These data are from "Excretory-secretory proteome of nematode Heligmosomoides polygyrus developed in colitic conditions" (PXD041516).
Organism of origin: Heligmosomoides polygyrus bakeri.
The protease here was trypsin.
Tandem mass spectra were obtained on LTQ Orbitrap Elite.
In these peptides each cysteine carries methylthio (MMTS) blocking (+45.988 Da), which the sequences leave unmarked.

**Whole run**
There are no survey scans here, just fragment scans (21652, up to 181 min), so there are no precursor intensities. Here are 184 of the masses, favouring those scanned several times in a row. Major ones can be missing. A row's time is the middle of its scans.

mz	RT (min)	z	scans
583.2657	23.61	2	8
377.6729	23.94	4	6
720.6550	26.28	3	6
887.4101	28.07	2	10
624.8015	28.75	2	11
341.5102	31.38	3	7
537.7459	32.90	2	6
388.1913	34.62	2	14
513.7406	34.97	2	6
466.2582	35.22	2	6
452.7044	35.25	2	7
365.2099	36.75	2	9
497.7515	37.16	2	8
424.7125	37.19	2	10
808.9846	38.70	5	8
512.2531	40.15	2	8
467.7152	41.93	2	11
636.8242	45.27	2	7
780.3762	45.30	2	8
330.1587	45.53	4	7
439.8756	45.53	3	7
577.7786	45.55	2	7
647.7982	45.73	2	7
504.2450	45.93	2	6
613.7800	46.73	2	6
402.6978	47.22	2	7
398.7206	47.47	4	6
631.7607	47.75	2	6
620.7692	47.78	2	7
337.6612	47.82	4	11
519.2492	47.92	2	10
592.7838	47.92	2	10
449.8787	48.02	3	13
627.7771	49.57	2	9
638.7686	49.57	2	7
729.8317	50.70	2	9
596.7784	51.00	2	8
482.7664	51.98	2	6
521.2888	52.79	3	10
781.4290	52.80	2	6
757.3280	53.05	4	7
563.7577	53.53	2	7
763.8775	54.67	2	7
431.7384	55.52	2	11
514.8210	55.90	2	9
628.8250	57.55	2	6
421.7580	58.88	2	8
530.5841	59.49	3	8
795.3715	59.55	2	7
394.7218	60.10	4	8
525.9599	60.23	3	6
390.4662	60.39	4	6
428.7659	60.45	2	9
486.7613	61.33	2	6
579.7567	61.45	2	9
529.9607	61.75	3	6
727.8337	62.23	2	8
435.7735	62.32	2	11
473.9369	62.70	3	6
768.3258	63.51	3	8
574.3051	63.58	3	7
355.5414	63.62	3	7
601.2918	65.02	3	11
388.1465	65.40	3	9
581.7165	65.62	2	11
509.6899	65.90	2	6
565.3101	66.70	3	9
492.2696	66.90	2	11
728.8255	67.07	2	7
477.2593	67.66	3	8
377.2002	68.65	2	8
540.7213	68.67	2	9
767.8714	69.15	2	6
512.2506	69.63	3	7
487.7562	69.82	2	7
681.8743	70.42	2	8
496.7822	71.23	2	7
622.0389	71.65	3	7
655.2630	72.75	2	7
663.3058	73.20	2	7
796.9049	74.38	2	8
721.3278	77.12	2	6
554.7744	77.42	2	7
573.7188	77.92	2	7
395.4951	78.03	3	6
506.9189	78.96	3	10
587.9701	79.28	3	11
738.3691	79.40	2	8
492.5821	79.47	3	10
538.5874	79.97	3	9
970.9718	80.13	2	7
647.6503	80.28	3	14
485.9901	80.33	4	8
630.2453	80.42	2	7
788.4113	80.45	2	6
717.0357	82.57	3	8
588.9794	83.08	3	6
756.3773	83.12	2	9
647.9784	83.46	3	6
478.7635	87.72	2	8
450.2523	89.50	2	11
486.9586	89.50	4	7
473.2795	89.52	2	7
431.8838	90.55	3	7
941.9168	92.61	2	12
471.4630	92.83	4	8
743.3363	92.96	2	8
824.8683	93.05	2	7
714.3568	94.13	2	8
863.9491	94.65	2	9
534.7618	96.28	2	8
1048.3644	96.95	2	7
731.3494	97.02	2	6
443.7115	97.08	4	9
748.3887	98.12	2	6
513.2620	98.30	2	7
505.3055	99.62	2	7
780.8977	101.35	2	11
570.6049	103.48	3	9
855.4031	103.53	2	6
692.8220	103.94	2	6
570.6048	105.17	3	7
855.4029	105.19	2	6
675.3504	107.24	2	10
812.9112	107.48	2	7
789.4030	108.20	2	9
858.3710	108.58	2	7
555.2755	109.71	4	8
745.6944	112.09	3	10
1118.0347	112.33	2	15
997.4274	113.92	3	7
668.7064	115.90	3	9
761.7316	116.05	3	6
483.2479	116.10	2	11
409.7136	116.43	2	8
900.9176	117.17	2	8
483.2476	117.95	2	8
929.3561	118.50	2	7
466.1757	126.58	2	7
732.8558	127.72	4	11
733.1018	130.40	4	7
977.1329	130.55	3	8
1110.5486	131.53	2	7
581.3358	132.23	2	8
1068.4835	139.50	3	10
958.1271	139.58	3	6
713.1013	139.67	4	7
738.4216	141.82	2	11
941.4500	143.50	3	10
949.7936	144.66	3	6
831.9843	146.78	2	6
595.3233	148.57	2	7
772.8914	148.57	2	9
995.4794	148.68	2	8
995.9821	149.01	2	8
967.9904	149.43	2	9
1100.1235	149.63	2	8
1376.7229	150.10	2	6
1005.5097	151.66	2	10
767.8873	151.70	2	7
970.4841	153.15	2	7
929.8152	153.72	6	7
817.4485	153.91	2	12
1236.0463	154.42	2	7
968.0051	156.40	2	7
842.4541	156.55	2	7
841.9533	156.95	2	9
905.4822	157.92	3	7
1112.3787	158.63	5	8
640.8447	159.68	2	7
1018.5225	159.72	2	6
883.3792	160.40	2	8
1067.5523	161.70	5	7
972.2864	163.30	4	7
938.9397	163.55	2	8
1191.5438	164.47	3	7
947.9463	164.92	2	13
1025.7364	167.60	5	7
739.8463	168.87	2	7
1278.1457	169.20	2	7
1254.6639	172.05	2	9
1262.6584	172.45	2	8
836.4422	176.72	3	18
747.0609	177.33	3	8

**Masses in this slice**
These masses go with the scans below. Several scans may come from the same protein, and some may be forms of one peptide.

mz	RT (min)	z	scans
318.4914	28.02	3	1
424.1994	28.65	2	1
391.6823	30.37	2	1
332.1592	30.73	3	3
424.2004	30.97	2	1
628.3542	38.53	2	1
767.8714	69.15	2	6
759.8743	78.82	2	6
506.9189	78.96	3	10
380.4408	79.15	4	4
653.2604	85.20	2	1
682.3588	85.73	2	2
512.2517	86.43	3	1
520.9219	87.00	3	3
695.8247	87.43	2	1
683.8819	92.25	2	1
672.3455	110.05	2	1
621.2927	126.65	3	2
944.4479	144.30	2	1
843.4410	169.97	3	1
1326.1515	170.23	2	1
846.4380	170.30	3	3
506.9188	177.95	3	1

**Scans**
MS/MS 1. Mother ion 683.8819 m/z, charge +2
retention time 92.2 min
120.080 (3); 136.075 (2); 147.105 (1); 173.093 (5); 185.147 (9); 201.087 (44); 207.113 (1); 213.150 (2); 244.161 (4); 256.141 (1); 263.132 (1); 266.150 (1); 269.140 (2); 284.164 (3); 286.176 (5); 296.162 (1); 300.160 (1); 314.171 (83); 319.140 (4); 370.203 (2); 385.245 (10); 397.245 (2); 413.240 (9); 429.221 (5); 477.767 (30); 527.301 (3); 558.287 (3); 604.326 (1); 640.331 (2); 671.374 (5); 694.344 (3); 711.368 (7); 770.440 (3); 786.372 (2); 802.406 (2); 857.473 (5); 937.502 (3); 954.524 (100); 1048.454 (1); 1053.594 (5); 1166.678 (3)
ID: AELVPSVIENAPK
Probability correct: 0.99
From: Phosphatidylethanolamine-binding protein (HPBE_LOCUS1089, A0A183F4J6)
Peak assignments: 173.093 [a2], 201.087 [b2], 286.176 [a3], 296.162 [b3-H2O], 314.171 [b3], 385.245 [a4], 397.245 [int. LVPS], 413.240 [b4], 477.767 [y9²⁺], 527.301 [y10²⁺], 558.287 [y5], 640.331 [int. PSVIEN], 671.374 [y6], 770.440 [y7], 857.473 [y8], 937.502 [y9-NH3], 954.524 [y9], 1053.594 [y10], 1166.678 [y11]

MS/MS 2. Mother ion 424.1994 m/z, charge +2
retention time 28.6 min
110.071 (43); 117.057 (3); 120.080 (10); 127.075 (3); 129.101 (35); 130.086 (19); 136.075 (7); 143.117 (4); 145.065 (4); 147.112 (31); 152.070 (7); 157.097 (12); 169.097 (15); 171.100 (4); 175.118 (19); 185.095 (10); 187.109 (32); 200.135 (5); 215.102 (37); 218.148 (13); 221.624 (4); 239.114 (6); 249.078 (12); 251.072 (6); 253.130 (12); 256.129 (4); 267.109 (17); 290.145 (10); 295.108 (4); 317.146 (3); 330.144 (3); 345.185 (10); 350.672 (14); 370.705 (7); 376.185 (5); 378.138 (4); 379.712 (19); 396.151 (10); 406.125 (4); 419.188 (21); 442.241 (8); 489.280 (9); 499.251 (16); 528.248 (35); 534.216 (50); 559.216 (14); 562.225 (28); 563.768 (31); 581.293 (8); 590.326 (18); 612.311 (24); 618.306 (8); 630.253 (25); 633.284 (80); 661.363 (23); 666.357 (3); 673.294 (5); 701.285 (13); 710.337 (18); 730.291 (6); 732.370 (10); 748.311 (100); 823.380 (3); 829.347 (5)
ID: HEEYAAK
Probability correct: 0.99
From: SnoaL-like domain-containing protein (HPBE_LOCUS351, A0A183F2I9)
Peak assignments: 110.071 [imm H], 129.101 [y1-H2O], 130.086 [y1-NH3], 136.075 [imm Y], 147.112 [y1], 218.148 [y2], 239.114 [a2], 267.109 [b2], 378.138 [b3-H2O], 396.151 [b3], 559.216 [b4], 581.293 [y5], 630.253 [b5], 673.294 [a6], 701.285 [b6], 710.337 [y6]

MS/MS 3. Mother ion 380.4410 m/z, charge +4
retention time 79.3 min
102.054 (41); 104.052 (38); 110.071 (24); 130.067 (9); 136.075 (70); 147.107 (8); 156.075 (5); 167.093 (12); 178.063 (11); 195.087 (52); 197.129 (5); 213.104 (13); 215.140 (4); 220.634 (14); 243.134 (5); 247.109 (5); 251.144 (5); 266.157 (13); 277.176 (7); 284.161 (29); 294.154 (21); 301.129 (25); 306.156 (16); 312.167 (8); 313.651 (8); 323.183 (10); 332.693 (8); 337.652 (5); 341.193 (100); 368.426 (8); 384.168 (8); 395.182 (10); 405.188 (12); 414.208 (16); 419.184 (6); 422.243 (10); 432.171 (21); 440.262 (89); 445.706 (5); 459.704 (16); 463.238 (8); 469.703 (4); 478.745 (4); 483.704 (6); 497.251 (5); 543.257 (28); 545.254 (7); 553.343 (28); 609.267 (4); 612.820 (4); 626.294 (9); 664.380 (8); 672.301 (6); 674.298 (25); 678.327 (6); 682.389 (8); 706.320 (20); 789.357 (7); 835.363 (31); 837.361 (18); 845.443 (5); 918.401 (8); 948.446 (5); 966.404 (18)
ID: MYHIEYEIVGHK
Probability correct: 0.99
From: SnoaL-like domain-containing protein (HPBE_LOCUS351, A0A183F2I9)
Peak assignments: 102.054 [imm E], 104.052 [imm M], 110.071 [imm H], 136.075 [imm Y], 167.093 [int. GH-CO], 195.087 [int. GH], 215.140 [int. IE-CO], 220.634 [y4²⁺], 243.134 [int. IE], 277.176 [y5²⁺], 294.154 [int. VGH], 301.129 [int. YH], 323.183 [y3-H2O], 332.693 [y6-H2O²⁺], 337.652 [b5²⁺], 341.193 [y3], 419.184 [b6²⁺], 432.171 [b3], 440.262 [y4], 463.238 [y11³⁺], 478.745 [y8-H2O²⁺], 483.704 [b7²⁺], 543.257 [int. YHIE], 545.254 [b4], 553.343 [y5], 612.820 [y10²⁺], 664.380 [y6-H2O], 674.298 [b5], 682.389 [y6], 837.361 [b6], 966.404 [b7]

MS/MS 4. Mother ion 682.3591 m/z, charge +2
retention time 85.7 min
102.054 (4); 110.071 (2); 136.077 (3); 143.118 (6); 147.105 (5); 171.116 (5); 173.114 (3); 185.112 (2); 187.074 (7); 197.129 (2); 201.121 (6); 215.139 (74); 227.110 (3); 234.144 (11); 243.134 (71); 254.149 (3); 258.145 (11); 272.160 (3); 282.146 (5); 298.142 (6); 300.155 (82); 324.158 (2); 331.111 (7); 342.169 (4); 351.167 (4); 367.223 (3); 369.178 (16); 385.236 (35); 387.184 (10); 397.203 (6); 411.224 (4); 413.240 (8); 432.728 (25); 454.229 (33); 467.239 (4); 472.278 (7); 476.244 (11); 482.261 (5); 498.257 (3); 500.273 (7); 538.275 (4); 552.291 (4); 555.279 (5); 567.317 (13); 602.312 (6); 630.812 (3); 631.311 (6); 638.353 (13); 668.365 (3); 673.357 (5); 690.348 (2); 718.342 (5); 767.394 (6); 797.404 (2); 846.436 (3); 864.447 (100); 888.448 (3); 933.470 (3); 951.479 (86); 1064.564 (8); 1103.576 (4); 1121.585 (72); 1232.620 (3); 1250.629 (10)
ID: LEGLSPEAIGYSK
Probability correct: 0.99
From: Uncharacterized protein (HPBE_LOCUS10477, A0A183FRK5)
Peak assignments: 102.054 [imm E], 136.077 [imm Y], 215.139 [a2], 234.144 [y2], 243.134 [b2], 258.145 [int. GLS], 272.160 [a3], 282.146 [b3-H2O], 298.142 [int. PEA], 300.155 [b3], 411.224 [int. PEAI], 413.240 [b4], 432.728 [y8²⁺], 454.229 [y4], 467.239 [y9-H2O²⁺], 472.278 [a5], 476.244 [y9²⁺], 482.261 [b5-H2O], 500.273 [b5], 552.291 [y11-H2O²⁺], 567.317 [y5], 631.311 [int. PEAIGY], 638.353 [y6], 673.357 [parent-H2O²⁺], 767.394 [y7], 797.404 [b8], 846.436 [y8-H2O], 864.447 [y8], 933.470 [y9-H2O], 951.479 [y9], 1064.564 [y10], 1103.576 [y11-H2O], 1121.585 [y11], 1232.620 [y12-H2O], 1250.629 [y12]

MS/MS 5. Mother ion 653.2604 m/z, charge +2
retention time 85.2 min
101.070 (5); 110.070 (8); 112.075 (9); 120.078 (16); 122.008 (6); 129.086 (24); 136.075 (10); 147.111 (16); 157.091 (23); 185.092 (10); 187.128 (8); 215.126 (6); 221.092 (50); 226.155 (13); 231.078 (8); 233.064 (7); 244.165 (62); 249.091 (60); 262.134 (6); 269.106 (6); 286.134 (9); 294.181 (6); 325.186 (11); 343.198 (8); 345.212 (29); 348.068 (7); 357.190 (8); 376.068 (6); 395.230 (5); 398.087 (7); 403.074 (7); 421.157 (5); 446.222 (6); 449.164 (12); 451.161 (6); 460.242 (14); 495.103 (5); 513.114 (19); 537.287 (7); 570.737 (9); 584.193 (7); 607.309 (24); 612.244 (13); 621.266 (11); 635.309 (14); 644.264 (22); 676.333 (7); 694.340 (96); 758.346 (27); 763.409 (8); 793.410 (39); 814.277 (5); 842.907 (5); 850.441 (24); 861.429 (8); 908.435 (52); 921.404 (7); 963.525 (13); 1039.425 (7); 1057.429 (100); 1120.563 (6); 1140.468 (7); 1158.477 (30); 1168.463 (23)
ID: M[+15.9949]TCDVSFDTPK
Probability correct: 0.99
From: SnoaL-like domain-containing protein (HPBE_LOCUS351, A0A183F2I9)
Peak assignments: 147.111 [y1], 185.092 [b2-CH4SO], 221.092 [a2], 226.155 [y2-H2O], 231.078 [b2-H2O], 244.165 [y2], 249.091 [b2], 345.212 [y3], 398.087 [b3], 460.242 [y4], 495.103 [b4-H2O], 513.114 [b4], 570.737 [y10-H2O²⁺], 607.309 [y5], 621.266 [parent-CH4SO²⁺], 644.264 [parent-H2O²⁺], 676.333 [y6-H2O], 694.340 [y6], 793.410 [y7], 908.435 [y8], 1039.425 [y9-H2O], 1057.429 [y9], 1140.468 [y10-H2O], 1158.477 [y10]

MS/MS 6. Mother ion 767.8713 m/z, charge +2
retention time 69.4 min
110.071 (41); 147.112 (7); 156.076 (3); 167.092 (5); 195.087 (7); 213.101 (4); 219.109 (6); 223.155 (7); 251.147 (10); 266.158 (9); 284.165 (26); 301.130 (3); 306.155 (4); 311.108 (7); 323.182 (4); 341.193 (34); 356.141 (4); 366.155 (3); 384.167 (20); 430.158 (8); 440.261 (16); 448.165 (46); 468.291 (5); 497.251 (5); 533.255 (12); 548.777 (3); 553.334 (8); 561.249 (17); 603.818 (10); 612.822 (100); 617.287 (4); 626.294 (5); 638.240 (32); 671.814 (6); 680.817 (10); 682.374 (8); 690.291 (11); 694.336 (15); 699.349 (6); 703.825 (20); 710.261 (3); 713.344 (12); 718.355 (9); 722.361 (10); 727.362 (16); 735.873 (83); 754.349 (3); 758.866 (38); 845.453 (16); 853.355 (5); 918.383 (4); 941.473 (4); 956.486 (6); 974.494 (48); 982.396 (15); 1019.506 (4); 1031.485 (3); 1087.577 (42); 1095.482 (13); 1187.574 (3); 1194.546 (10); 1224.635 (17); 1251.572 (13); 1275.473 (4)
Against scan 3, the neutral mass is about 15.99 Da heavier. Recurring here: scan 3's y3, y4 and y10²⁺. Moved by the same mass: that scan's b3 to 448.165, b4 to 561.249, b5 to 690.291, b6 to 853.355, b7 to 982.396.
ID: M[+15.9949]YHIEYEIVGHK
Probability correct: 0.99
From: SnoaL-like domain-containing protein (HPBE_LOCUS351, A0A183F2I9)
Peak assignments: 110.071 [imm H], 147.112 [y1], 167.092 [int. GH-CO], 195.087 [int. GH], 301.130 [int. YH], 311.108 [b2], 323.182 [y3-H2O], 341.193 [y3], 384.167 [b3-CH4SO], 430.158 [b3-H2O], 440.261 [y4], 448.165 [b3], 497.251 [b4-CH4SO], 533.255 [a4], 561.249 [b4], 603.818 [y10-H2O²⁺], 612.822 [y10²⁺], 617.287 [b10-H2O²⁺], 626.294 [b10²⁺], 690.291 [b5], 735.873 [parent-CH4SO²⁺], 758.866 [parent-H2O²⁺], 845.453 [y7], 853.355 [b6], 956.486 [y8-H2O], 974.494 [y8], 982.396 [b7], 1031.485 [b8-CH4SO], 1087.577 [y9], 1095.482 [b8], 1187.574 [b10-CH4SO], 1194.546 [b9], 1224.635 [y10], 1251.572 [b10]

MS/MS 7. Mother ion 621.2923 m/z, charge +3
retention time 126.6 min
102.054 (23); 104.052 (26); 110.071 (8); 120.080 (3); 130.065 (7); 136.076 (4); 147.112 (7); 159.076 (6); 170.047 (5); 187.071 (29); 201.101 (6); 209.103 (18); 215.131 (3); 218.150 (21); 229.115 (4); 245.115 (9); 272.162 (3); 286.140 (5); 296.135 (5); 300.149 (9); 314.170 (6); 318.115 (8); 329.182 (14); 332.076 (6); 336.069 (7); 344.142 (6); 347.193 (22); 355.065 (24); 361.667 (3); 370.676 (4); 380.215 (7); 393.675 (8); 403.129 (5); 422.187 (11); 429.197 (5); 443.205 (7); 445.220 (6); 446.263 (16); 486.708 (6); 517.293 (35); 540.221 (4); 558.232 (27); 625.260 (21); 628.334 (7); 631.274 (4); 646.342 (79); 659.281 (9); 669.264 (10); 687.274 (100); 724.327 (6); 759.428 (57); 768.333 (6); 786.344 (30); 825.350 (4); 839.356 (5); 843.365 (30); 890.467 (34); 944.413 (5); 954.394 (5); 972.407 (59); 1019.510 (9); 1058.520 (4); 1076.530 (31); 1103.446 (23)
ID: HASFDEVGEMIEAVEAK
Probability correct: 0.99
From: Uncharacterized protein (HPBE_LOCUS10477, A0A183FRK5)
Peak assignments: 102.054 [imm E], 104.052 [imm M], 110.071 [imm H], 120.080 [imm F], 147.112 [y1], 159.076 [int. AS], 187.071 [int. GE], 209.103 [b2], 218.150 [y2], 286.140 [int. EVG], 296.135 [b3], 314.170 [int. IEA], 318.115 [int. GEM], 329.182 [y3-H2O], 344.142 [b6²⁺], 347.193 [y3], 380.215 [y7²⁺], 393.675 [b7²⁺], 422.187 [b8²⁺], 429.197 [int. EAVE], 443.205 [b4], 446.263 [y4], 486.708 [b9²⁺], 517.293 [y5], 540.221 [b5-H2O], 558.232 [b5], 628.334 [y6-H2O], 646.342 [y6], 659.281 [a6], 669.264 [b6-H2O], 687.274 [b6], 759.428 [y7], 768.333 [b7-H2O], 786.344 [b7], 825.350 [b8-H2O], 843.365 [b8], 890.467 [y8], 944.413 [a9], 954.394 [b9-H2O], 972.407 [b9], 1019.510 [y9], 1058.520 [y10-H2O], 1076.530 [y10], 1103.446 [b10]

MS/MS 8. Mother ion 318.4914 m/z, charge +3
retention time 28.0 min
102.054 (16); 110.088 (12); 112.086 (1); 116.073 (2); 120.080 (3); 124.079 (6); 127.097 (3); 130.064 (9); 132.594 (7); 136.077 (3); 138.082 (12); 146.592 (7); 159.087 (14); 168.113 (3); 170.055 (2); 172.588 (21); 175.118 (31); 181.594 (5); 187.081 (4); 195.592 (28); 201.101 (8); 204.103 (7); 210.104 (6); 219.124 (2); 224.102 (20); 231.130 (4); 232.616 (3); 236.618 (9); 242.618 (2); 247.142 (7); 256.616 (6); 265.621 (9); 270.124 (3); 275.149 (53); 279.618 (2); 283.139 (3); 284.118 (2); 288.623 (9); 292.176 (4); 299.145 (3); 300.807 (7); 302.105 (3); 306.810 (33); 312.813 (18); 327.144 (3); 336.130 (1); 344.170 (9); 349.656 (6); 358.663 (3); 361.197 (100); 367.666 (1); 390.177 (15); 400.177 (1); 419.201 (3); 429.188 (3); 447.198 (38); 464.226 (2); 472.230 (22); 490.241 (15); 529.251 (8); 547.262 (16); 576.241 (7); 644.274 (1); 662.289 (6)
ID: [+26.0157]-KHDGEWR
Probability correct: 0.85
Next best: something unlisted (prob. 0.15)
From: SnoaL-like domain-containing protein (HPBE_LOCUS351, A0A183F2I9)
Peak assignments: 102.054 [imm E], 112.086 [imm R-NH3], 146.592 [b2²⁺], 172.588 [y2-NH3²⁺], 175.118 [y1], 195.592 [b3-NH3²⁺], 204.103 [b3²⁺], 224.102 [b4-NH3²⁺], 232.616 [b4²⁺], 236.618 [y3-H2O²⁺], 265.621 [y4-NH3²⁺], 275.149 [b2-NH3], 288.623 [b5-NH3²⁺], 292.176 [b2], 312.813 [parent-NH3³⁺], 344.170 [y2-NH3], 361.197 [y2], 390.177 [b6²⁺], 400.177 [y6²⁺], 447.198 [b4-NH3], 464.226 [b4], 472.230 [y3-H2O], 490.241 [y3], 529.251 [y4-H2O], 547.262 [y4], 576.241 [b5-NH3], 644.274 [y5-H2O], 662.289 [y5]

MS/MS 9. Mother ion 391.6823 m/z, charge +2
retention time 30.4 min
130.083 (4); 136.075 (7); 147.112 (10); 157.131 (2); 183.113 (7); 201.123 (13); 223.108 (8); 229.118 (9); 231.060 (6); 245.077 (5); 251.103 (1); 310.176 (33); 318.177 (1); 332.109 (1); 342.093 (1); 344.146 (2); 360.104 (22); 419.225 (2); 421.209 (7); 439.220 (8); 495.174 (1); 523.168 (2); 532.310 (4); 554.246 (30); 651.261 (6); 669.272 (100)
ID: none found

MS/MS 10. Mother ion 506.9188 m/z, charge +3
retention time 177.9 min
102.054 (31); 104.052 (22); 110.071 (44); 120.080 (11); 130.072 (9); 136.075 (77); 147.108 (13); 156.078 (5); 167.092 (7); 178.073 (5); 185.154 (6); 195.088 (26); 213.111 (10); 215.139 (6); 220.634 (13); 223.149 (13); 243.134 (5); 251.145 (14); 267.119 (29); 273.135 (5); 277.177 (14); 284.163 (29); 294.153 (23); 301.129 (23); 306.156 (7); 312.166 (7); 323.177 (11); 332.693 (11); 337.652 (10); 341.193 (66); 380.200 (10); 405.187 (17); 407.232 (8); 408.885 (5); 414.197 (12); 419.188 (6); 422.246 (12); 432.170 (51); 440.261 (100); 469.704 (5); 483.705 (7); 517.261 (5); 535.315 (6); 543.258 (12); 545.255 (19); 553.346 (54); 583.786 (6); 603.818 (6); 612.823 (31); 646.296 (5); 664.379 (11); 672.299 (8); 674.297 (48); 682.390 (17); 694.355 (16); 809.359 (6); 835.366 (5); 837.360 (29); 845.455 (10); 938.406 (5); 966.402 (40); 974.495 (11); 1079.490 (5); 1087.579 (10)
Same neutral mass as scan 3, in a different charge state, but 99 min later. Shared peaks include scan 3's b7²⁺, y3, y4, y4²⁺, y5, y5²⁺, y6 and y10²⁺.
ID: MYHIEYEIVGHK
Probability correct: 0.99
From: SnoaL-like domain-containing protein (HPBE_LOCUS351, A0A183F2I9)
Peak assignments: 102.054 [imm E], 104.052 [imm M], 110.071 [imm H], 136.075 [imm Y], 167.092 [int. GH-CO], 195.088 [int. GH], 215.139 [int. IE-CO], 220.634 [y4²⁺], 243.134 [int. IE], 267.119 [a2], 273.135 [b4²⁺], 277.177 [y5²⁺], 301.129 [int. YH], 332.693 [y6-H2O²⁺], 337.652 [b5²⁺], 341.193 [y3], 408.885 [y10³⁺], 419.188 [b6²⁺], 432.170 [b3], 440.261 [y4], 483.705 [b7²⁺], 517.261 [a4], 543.258 [int. YHIE], 545.255 [b4], 553.346 [y5], 603.818 [y10-H2O²⁺], 612.823 [y10²⁺], 664.379 [y6-H2O], 674.297 [b5], 682.390 [y6], 694.355 [y11²⁺], 837.360 [b6], 845.455 [y7], 938.406 [a7], 966.402 [b7], 974.495 [y8], 1079.490 [b8], 1087.579 [y9]

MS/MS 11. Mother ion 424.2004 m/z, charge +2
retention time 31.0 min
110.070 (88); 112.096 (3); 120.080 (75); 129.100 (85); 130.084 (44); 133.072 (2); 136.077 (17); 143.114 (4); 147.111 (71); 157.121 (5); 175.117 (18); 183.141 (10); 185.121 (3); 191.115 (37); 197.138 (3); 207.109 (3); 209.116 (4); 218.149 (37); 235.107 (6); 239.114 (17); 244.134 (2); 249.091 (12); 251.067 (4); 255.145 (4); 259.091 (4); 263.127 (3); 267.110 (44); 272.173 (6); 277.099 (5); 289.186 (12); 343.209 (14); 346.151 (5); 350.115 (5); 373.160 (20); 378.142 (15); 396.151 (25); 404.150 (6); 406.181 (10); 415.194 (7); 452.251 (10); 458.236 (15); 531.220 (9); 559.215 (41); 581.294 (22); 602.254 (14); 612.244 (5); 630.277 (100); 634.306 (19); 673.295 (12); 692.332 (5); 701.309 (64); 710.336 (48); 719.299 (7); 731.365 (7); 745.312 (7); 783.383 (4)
The same precursor as scan 2, but 2 min later. Recurring here: scan 2's b2, b3, b4, y1, y2, y5 and y6.
ID: HEEYAAK
Probability correct: 0.99
From: SnoaL-like domain-containing protein (HPBE_LOCUS351, A0A183F2I9)
Peak assignments: 110.070 [imm H], 130.084 [y1-NH3], 136.077 [imm Y], 147.111 [y1], 218.149 [y2], 235.107 [int. YA], 239.114 [a2], 259.091 [int. EE], 267.110 [b2], 289.186 [y3], 378.142 [b3-H2O], 396.151 [b3], 415.194 [parent-H2O²⁺], 452.251 [y4], 531.220 [a4], 559.215 [b4], 581.294 [y5], 612.244 [b5-H2O], 692.332 [y6-H2O], 710.336 [y6]

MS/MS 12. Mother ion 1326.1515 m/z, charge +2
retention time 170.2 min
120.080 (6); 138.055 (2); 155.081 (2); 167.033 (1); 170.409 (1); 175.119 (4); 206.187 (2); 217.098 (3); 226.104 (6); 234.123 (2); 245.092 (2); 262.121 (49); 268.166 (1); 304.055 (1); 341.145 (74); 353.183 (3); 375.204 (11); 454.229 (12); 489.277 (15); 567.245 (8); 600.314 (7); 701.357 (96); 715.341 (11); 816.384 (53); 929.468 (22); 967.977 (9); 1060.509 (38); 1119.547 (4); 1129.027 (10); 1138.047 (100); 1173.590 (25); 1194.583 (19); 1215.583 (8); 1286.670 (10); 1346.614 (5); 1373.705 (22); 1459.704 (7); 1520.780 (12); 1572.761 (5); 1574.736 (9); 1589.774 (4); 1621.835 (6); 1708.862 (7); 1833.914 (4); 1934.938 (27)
ID: FNLPGADPESTFSLLMIDPDNLSR via the M+2 peak
Probability correct: 0.99
From: Phosphatidylethanolamine-binding protein (HPBE_LOCUS1089, A0A183F4J6)
Peak assignments: 120.080 [imm F], 155.081 [int. PG], 175.119 [y1], 234.123 [a2], 245.092 [b2-NH3], 262.121 [b2], 268.166 [int. LPG], 341.145 [int. PGAD], 375.204 [b3], 489.277 [y4], 567.245 [int. PGADPE], 600.314 [b6], 701.357 [y6], 715.341 [b7], 816.384 [y7], 929.468 [y8], 967.977 [y17²⁺], 1060.509 [y9], 1129.027 [y21-H2O²⁺], 1138.047 [y21²⁺], 1173.590 [y10], 1194.583 [y22²⁺], 1286.670 [y11], 1373.705 [y12], 1520.780 [y13], 1572.761 [b15-NH3], 1589.774 [b15], 1621.835 [y14], 1708.862 [y15], 1833.914 [b17], 1934.938 [y17]

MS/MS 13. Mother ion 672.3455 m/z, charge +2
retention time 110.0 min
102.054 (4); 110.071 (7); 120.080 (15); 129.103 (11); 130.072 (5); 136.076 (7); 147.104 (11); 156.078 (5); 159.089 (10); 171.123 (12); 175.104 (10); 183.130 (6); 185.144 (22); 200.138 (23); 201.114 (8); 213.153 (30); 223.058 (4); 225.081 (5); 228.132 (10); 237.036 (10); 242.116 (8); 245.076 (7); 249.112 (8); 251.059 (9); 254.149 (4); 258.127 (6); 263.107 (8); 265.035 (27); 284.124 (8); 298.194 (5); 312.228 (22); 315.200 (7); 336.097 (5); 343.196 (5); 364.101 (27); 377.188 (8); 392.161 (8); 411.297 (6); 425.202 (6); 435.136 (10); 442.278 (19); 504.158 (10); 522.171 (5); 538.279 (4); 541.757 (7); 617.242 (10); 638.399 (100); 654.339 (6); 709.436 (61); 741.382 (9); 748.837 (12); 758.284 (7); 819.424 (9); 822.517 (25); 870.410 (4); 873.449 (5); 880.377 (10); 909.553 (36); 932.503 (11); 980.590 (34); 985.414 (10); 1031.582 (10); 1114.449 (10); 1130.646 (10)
ID: unidentified

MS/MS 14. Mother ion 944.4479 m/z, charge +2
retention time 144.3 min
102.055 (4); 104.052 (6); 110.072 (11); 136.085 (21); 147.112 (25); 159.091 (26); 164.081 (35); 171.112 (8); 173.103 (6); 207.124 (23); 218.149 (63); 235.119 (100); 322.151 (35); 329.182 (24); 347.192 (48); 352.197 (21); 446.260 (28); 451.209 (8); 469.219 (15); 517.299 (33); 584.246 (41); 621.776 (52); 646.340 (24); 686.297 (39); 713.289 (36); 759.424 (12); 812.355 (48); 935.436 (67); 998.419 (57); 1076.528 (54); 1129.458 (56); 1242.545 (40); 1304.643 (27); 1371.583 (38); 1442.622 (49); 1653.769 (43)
Against scan 7, this peptide measures about 26.03 Da heavier. Shared peaks include that scan's y1, y2, y3, y4, y5, y6, y7 and y10. Shifted by that mass: scan 7's b5 to 584.246, b6 to 713.289, b7 to 812.355, b9 to 998.419, b10 to 1129.458.
ID: [+26.0157]-HASFDEVGEMIEAVEAK
Probability correct: 0.80
Next best: something unlisted (prob. 0.20)
From: Uncharacterized protein (HPBE_LOCUS10477, A0A183FRK5), if the peptide is right
Peak assignments: 102.055 [imm E], 104.052 [imm M], 110.072 [imm H], 136.085 [a1], 147.112 [y1], 164.081 [b1], 171.112 [int. AV], 207.124 [a2], 218.149 [y2], 235.119 [b2], 322.151 [b3], 329.182 [y3-H2O], 347.192 [y3], 446.260 [y4], 451.209 [b4-H2O], 469.219 [b4], 517.299 [y5], 584.246 [b5], 621.776 [b11²⁺], 646.340 [y6], 686.297 [b12²⁺], 713.289 [b6], 759.424 [y7], 812.355 [b7], 935.436 [parent-H2O²⁺], 998.419 [b9], 1076.528 [y10], 1129.458 [b10], 1242.545 [b11], 1304.643 [y12], 1371.583 [b12], 1442.622 [b13], 1653.769 [y15]

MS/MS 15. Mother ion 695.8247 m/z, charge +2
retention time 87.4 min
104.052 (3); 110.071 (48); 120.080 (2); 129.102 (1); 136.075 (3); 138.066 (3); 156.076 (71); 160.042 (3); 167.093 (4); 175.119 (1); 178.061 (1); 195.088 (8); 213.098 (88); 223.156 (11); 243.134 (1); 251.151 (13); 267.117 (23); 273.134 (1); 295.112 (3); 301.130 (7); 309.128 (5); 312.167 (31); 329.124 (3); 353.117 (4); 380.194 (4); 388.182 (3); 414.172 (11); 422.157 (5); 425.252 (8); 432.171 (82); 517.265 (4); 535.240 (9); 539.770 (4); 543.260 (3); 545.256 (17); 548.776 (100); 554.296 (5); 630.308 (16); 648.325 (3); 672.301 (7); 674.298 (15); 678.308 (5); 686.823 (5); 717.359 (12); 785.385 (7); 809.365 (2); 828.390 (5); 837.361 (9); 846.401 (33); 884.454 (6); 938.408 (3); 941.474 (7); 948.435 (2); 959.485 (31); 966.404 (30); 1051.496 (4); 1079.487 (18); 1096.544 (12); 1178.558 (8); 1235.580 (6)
Against scan 10, the neutral mass is about 128.10 Da lighter. Shared peaks include that scan's b3, b4, b5, b6, b7 and b8. Shifted by that mass: scan 10's y3 to 213.098 (y2 here), y4 to 312.167 (y3 here), y5 to 425.252 (y4 here), y6 to 554.296 (y5 here), y7 to 717.359 (y6 here).
ID: MYHIEYEIVGH
Probability correct: 0.99
From: SnoaL-like domain-containing protein (HPBE_LOCUS351, A0A183F2I9)
Peak assignments: 104.052 [imm M], 110.071 [imm H], 136.075 [imm Y], 138.066 [y1-H2O], 156.076 [y1], 195.088 [y2-H2O], 213.098 [y2], 223.156 [int. HI-CO], 243.134 [int. IE], 251.151 [int. HI], 267.117 [a2], 273.134 [int. YH-CO], 295.112 [b2], 301.130 [int. YH], 312.167 [y3], 380.194 [int. HIE], 422.157 [int. EYE], 425.252 [y4], 432.171 [b3], 535.240 [int. IEYE], 539.770 [y9-H2O²⁺], 543.260 [int. YHIE], 545.256 [b4], 548.776 [y9²⁺], 554.296 [y5], 630.308 [y10²⁺], 674.298 [b5], 686.823 [parent-H2O²⁺], 717.359 [y6], 809.365 [a6], 828.390 [y7-H2O], 837.361 [b6], 846.401 [y7], 938.408 [a7], 941.474 [y8-H2O], 959.485 [y8], 966.404 [b7], 1051.496 [a8], 1079.487 [b8], 1096.544 [y9], 1178.558 [b9], 1235.580 [b10]

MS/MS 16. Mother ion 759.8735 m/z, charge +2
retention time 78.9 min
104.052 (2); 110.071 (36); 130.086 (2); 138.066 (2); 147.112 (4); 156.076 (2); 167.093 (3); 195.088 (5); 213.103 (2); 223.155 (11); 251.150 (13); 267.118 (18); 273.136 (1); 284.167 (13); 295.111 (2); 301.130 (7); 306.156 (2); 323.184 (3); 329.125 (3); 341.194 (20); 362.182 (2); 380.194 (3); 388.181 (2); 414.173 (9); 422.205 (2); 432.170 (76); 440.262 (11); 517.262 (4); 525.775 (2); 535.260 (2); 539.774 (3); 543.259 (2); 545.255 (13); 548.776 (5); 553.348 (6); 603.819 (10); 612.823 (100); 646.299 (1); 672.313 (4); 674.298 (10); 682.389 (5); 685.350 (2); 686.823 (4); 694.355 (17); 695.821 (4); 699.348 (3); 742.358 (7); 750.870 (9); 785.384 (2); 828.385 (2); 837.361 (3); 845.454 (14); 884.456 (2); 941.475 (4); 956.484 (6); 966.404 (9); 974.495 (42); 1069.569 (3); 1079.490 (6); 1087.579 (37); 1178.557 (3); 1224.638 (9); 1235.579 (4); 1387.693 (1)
Same neutral mass as scan 10, at another charge, but 99 min earlier. Shared peaks include that scan's y4, y5, y6, y7, y8, y9, y10²⁺ and y11²⁺.
ID: MYHIEYEIVGHK
Probability correct: 0.99
From: SnoaL-like domain-containing protein (HPBE_LOCUS351, A0A183F2I9)
Peak assignments: 104.052 [imm M], 110.071 [imm H], 130.086 [y1-NH3], 147.112 [y1], 167.093 [int. GH-CO], 195.088 [int. GH], 223.155 [int. HI-CO], 251.150 [int. HI], 267.118 [a2], 273.136 [int. YH-CO], 295.111 [b2], 301.130 [int. YH], 323.184 [y3-H2O], 341.194 [y3], 362.182 [int. HIE-H2O], 380.194 [int. HIE], 432.170 [b3], 440.262 [y4], 517.262 [a4], 543.259 [int. YHIE], 545.255 [b4], 553.348 [y5], 603.819 [y10-H2O²⁺], 612.823 [y10²⁺], 646.299 [a5], 674.298 [b5], 682.389 [y6], 685.350 [y11-H2O²⁺], 686.823 [b11²⁺], 694.355 [y11²⁺], 750.870 [parent-H2O²⁺], 837.361 [b6], 845.454 [y7], 956.484 [y8-H2O], 966.404 [b7], 974.495 [y8], 1069.569 [y9-H2O], 1079.490 [b8], 1087.579 [y9], 1178.557 [b9], 1224.638 [y10], 1235.579 [b10], 1387.693 [y11]

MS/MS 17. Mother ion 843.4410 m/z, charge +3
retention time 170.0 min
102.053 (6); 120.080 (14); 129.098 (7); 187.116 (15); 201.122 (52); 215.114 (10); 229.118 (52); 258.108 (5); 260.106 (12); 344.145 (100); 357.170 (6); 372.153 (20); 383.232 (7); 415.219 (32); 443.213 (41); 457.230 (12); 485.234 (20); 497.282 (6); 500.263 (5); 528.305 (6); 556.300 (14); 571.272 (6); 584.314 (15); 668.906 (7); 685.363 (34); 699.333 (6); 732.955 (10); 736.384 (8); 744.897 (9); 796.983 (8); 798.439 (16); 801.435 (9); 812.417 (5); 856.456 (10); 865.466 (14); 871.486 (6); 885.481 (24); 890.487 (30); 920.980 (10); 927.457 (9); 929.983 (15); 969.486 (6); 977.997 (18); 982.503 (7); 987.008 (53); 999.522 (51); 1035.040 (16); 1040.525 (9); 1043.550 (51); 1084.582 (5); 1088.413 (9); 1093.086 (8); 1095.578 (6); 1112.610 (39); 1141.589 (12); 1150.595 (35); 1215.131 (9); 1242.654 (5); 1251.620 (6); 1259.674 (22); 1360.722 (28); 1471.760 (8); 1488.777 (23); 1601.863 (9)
ID: VEDVINEQIQTFLNSITSNHVK
Probability correct: 0.99
From: DB domain-containing protein (A0A183G4M8)
Peak assignments: 120.080 [imm F], 201.122 [a2], 229.118 [b2], 258.108 [int. EQ], 344.145 [b3], 372.153 [int. NEQ], 415.219 [a4], 443.213 [b4], 457.230 [int. EDVI], 485.234 [int. INEQ], 497.282 [y4], 500.263 [y9²⁺], 528.305 [a5], 556.300 [b5], 584.314 [y5], 685.363 [y6], 736.384 [y13-NH3²⁺], 744.897 [y13²⁺], 798.439 [y7], 801.435 [y14²⁺], 856.456 [y15-H2O²⁺], 865.466 [y15²⁺], 885.481 [y8], 920.980 [y16-H2O²⁺], 929.983 [y16²⁺], 977.997 [y17-H2O²⁺], 982.503 [y9-NH3], 987.008 [y17²⁺], 999.522 [y9], 1035.040 [y18-NH3²⁺], 1040.525 [b9], 1043.550 [y18²⁺], 1093.086 [y19²⁺], 1095.578 [y10-NH3], 1112.610 [y10], 1141.589 [y20-H2O²⁺], 1150.595 [y20²⁺], 1242.654 [y11-NH3], 1251.620 [b11-H2O], 1259.674 [y11], 1360.722 [y12], 1471.760 [y13-NH3], 1488.777 [y13], 1601.863 [y14]

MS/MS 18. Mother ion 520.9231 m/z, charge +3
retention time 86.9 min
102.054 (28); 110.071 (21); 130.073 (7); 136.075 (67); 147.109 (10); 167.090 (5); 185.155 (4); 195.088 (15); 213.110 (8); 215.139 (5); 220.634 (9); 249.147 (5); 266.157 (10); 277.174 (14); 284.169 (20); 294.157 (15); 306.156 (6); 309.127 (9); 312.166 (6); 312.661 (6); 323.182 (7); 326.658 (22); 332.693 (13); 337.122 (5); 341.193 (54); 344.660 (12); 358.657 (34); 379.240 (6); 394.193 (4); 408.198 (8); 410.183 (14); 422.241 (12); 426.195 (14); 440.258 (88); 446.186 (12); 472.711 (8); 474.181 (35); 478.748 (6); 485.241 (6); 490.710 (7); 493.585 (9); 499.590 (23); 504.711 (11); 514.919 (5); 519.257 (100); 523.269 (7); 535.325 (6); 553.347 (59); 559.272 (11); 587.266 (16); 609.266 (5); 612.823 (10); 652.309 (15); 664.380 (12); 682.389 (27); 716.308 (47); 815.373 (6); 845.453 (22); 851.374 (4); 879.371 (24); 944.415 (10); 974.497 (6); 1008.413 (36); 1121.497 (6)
Relative to scan 6, this peptide measures about 26.02 Da heavier. Shared peaks include scan 6's y3, y4, y7, y8 and y10²⁺. Moved by the same mass: scan 6's b2 to 337.122, b3 to 474.181, b4 to 587.266, b5 to 716.308, b6 to 879.371.
ID: [+26.0157]-M[+15.9949]YHIEYEIVGHK
Probability correct: 0.80
Next best: something unlisted (prob. 0.20)
From: SnoaL-like domain-containing protein (HPBE_LOCUS351, A0A183F2I9), if the peptide is right
Peak assignments: 102.054 [imm E], 110.071 [imm H], 136.075 [imm Y], 195.088 [int. GH], 220.634 [y4²⁺], 277.174 [y5²⁺], 284.169 [y2], 294.157 [int. VGH], 309.127 [a2], 323.182 [y3-H2O], 332.693 [y6-H2O²⁺], 337.122 [b2], 341.193 [y3], 358.657 [b5²⁺], 410.183 [b3-CH4SO], 440.258 [y4], 446.186 [a3], 474.181 [b3], 478.748 [y8-H2O²⁺], 499.590 [parent-CH4SO³⁺], 504.711 [b7²⁺], 514.919 [parent-H2O³⁺], 523.269 [b4-CH4SO], 553.347 [y5], 559.272 [a4], 587.266 [b4], 612.823 [y10²⁺], 652.309 [b5-CH4SO], 664.380 [y6-H2O], 682.389 [y6], 716.308 [b5], 815.373 [b6-CH4SO], 845.453 [y7], 851.374 [a6], 879.371 [b6], 944.415 [b7-CH4SO], 974.497 [y8], 1008.413 [b7], 1121.497 [b8]

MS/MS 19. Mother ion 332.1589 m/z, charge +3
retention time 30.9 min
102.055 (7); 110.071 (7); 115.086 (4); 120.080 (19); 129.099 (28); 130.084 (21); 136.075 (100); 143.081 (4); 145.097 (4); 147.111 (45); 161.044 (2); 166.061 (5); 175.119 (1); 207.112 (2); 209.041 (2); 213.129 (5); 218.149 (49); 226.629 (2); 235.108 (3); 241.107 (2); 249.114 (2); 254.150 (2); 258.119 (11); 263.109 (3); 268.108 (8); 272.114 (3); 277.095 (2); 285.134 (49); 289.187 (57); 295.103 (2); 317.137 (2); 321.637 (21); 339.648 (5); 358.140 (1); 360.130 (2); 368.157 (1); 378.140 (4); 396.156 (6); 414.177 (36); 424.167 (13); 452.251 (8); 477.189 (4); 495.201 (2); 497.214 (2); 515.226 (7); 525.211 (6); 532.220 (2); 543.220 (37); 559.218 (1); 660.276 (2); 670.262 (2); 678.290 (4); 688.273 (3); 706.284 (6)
Compared with scan 11, this peptide measures about 147.07 Da heavier. Recurring here: that scan's y1, y2, y3 and y4. Shifted by that mass: scan 11's b2 to 414.177 (b3 here), b3 to 543.220 (b4 here), b4 to 706.284 (b5 here).
ID: FHEEYAAK
Probability correct: 0.99
From: SnoaL-like domain-containing protein (HPBE_LOCUS351, A0A183F2I9)
Peak assignments: 102.055 [imm E], 110.071 [imm H], 115.086 [int. AA-CO], 120.080 [imm F], 130.084 [y1-NH3], 136.075 [imm Y], 143.081 [int. AA], 145.097 [y3²⁺], 147.111 [y1], 207.112 [int. YA-CO], 218.149 [y2], 226.629 [y4²⁺], 235.108 [int. YA], 263.109 [b4-H2O²⁺], 272.114 [b4²⁺], 285.134 [b2], 289.187 [y3], 414.177 [b3], 452.251 [y4], 515.226 [a4], 525.211 [b4-H2O], 543.220 [b4], 559.218 [int. HEEY], 678.290 [a5], 688.273 [b5-H2O], 706.284 [b5]

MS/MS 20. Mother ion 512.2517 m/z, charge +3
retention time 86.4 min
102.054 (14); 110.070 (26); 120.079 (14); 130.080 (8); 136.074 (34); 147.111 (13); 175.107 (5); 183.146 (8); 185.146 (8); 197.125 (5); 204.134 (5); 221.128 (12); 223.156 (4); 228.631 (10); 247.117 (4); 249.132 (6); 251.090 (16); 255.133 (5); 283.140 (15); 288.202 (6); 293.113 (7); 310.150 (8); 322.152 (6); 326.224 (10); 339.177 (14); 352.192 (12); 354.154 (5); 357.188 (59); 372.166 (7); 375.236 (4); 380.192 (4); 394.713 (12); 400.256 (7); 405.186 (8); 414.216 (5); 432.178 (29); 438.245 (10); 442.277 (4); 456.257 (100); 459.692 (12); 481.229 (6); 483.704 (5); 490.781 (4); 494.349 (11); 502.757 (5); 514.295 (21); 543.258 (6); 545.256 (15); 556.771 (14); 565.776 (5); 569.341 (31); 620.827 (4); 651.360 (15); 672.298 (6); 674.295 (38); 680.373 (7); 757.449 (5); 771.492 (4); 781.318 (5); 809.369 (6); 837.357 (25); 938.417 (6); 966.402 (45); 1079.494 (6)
ID: no confident match

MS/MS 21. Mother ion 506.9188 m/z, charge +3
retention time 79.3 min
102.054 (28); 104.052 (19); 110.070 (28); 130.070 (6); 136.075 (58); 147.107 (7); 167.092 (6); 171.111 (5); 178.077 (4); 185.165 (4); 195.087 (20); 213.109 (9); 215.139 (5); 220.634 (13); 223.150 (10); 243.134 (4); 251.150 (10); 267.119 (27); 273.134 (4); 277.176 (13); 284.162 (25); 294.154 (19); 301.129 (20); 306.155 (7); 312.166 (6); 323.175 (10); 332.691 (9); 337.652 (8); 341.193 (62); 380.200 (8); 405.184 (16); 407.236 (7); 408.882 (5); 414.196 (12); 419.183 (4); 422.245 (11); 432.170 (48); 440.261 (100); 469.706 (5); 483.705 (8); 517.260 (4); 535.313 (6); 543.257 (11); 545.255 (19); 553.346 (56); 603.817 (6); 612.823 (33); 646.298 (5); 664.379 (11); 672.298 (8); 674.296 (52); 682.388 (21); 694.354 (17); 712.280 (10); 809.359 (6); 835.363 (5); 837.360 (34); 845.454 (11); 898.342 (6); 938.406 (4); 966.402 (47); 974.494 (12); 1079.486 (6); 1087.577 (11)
The same precursor as scan 10, but 99 min earlier. Shared peaks include that scan's y5²⁺, y6, y7, y8, y9, y10²⁺, y10³⁺ and y11²⁺.
ID: MYHIEYEIVGHK
Probability correct: 0.99
From: SnoaL-like domain-containing protein (HPBE_LOCUS351, A0A183F2I9)
Peak assignments: 102.054 [imm E], 104.052 [imm M], 110.070 [imm H], 136.075 [imm Y], 167.092 [int. GH-CO], 195.087 [int. GH], 215.139 [int. IE-CO], 220.634 [y4²⁺], 243.134 [int. IE], 251.150 [int. HI], 267.119 [a2], 273.134 [b4²⁺], 277.176 [y5²⁺], 294.154 [int. VGH], 301.129 [int. YH], 332.691 [y6-H2O²⁺], 337.652 [b5²⁺], 341.193 [y3], 408.882 [y10³⁺], 419.183 [b6²⁺], 432.170 [b3], 440.261 [y4], 483.705 [b7²⁺], 517.260 [a4], 543.257 [int. YHIE], 545.255 [b4], 553.346 [y5], 603.817 [y10-H2O²⁺], 612.823 [y10²⁺], 646.298 [a5], 664.379 [y6-H2O], 674.296 [b5], 682.388 [y6], 694.354 [y11²⁺], 809.359 [a6], 837.360 [b6], 845.454 [y7], 938.406 [a7], 966.402 [b7], 974.494 [y8], 1079.486 [b8], 1087.577 [y9]

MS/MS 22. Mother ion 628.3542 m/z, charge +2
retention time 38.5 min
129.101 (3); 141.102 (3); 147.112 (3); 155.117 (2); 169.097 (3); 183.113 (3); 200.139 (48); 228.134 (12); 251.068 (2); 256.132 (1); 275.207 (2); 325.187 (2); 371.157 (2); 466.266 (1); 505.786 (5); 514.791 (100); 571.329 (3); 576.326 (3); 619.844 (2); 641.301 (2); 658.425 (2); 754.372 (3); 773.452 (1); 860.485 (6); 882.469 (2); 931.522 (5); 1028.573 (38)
ID: NLPASDQAALKK
Probability correct: 0.99
From: Uncharacterized protein (HPBE_LOCUS10477, A0A183FRK5)
Peak assignments: 129.101 [y1-H2O], 141.102 [int. PA-CO], 147.112 [y1], 169.097 [int. PA], 200.139 [a2], 228.134 [b2], 256.132 [int. PAS], 275.207 [y2], 325.187 [b3], 371.157 [int. PASD], 466.266 [y9²⁺], 505.786 [y10-H2O²⁺], 514.791 [y10²⁺], 571.329 [y11²⁺], 619.844 [parent-NH3²⁺], 658.425 [y6], 773.452 [y7], 860.485 [y8], 931.522 [y9], 1028.573 [y10]

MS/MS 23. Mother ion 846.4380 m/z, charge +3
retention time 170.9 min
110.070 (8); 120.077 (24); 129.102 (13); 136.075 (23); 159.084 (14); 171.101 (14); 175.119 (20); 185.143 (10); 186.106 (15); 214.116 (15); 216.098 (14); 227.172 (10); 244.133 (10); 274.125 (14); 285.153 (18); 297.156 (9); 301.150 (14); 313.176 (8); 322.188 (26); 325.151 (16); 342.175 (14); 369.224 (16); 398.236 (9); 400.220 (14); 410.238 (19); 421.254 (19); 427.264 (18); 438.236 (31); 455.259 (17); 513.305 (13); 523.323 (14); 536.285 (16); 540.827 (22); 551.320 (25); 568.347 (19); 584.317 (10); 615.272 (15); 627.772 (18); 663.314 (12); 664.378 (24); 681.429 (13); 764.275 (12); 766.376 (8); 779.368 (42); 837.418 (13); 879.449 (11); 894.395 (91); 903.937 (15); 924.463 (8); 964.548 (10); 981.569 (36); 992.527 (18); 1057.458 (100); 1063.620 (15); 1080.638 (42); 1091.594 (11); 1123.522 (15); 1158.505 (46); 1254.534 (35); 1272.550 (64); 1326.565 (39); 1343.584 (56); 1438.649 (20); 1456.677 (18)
ID: not identified
Seems to contain ions of: LGNGLLLSVNVLANTYDNEDVFR/3 at m/z 846.11, with 175.119 [y1], 322.188 [y2], 342.175 [b4], 421.254 [y3], 455.259 [b5], 536.285 [y4], 568.347 [b6], 681.429 [b7], 779.368 [y6], 894.395 [y7], 981.569 [b10], 1057.458 [y8], 1080.638 [b11], 1158.505 [y9], 1272.550 [y10], 1343.584 [y11], 1456.677 [y12]

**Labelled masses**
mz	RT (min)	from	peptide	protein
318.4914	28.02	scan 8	[+26.0157]-KHDGEWR	SnoaL-like domain-containing protein (A0A183F2I9)
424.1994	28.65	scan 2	HEEYAAK	SnoaL-like domain-containing protein (A0A183F2I9)
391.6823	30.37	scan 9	no label	-
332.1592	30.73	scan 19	FHEEYAAK	SnoaL-like domain-containing protein (A0A183F2I9)
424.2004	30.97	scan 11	HEEYAAK	SnoaL-like domain-containing protein (A0A183F2I9)
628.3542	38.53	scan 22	NLPASDQAALKK	Uncharacterized protein (A0A183FRK5)
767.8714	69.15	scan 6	M[+15.9949]YHIEYEIVGHK	SnoaL-like domain-containing protein (A0A183F2I9)
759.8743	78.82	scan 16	MYHIEYEIVGHK	SnoaL-like domain-containing protein (A0A183F2I9)
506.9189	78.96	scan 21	MYHIEYEIVGHK	SnoaL-like domain-containing protein (A0A183F2I9)
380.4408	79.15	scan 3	MYHIEYEIVGHK	SnoaL-like domain-containing protein (A0A183F2I9)
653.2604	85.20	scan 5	M[+15.9949]TCDVSFDTPK	SnoaL-like domain-containing protein (A0A183F2I9)
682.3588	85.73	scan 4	LEGLSPEAIGYSK	Uncharacterized protein (A0A183FRK5)
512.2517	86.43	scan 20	no label	-
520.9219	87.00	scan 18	[+26.0157]-M[+15.9949]YHIEYEIVGHK (uncertain)	SnoaL-like domain-containing protein (A0A183F2I9), if the peptide is right
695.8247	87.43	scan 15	MYHIEYEIVGH	SnoaL-like domain-containing protein (A0A183F2I9)
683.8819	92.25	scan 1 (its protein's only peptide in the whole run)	AELVPSVIENAPK	Phosphatidylethanolamine-binding protein (A0A183F4J6) (rests on one peptide)
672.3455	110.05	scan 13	no label	-
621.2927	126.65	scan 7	HASFDEVGEMIEAVEAK	Uncharacterized protein (A0A183FRK5)
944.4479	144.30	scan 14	[+26.0157]-HASFDEVGEMIEAVEAK (uncertain)	Uncharacterized protein (A0A183FRK5), if the peptide is right
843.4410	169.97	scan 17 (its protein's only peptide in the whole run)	VEDVINEQIQTFLNSITSNHVK	DB domain-containing protein (A0A183G4M8) (rests on one peptide)
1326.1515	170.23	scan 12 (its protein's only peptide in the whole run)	FNLPGADPESTFSLLMIDPDNLSR via the M+2 peak	Phosphatidylethanolamine-binding protein (A0A183F4J6) (rests on one peptide)
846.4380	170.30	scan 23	no label	-
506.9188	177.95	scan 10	MYHIEYEIVGHK	SnoaL-like domain-containing protein (A0A183F2I9)

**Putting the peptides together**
- Scans 1 and 12: 2 peptides of Phosphatidylethanolamine-binding protein (HPBE_LOCUS1089, A0A183F4J6). These scans cover residues 11-23 and 52-75 of its 172 residues.
- Scans 2, 3, 5, 6, 8, 10, 11, 15, 16, 19 and 21: 6 peptides of SnoaL-like domain-containing protein (HPBE_LOCUS351, A0A183F2I9). These scans cover residues 75-82, 110-120 and 133-151 of its 151 residues. Scan 18 may belong here too.
- Scans 4, 7 and 22: 3 peptides of Uncharacterized protein (HPBE_LOCUS10477, A0A183FRK5). These scans cover residues 151-167, 186-198 and 231-242 of its 249 residues. Scan 14 may belong here too.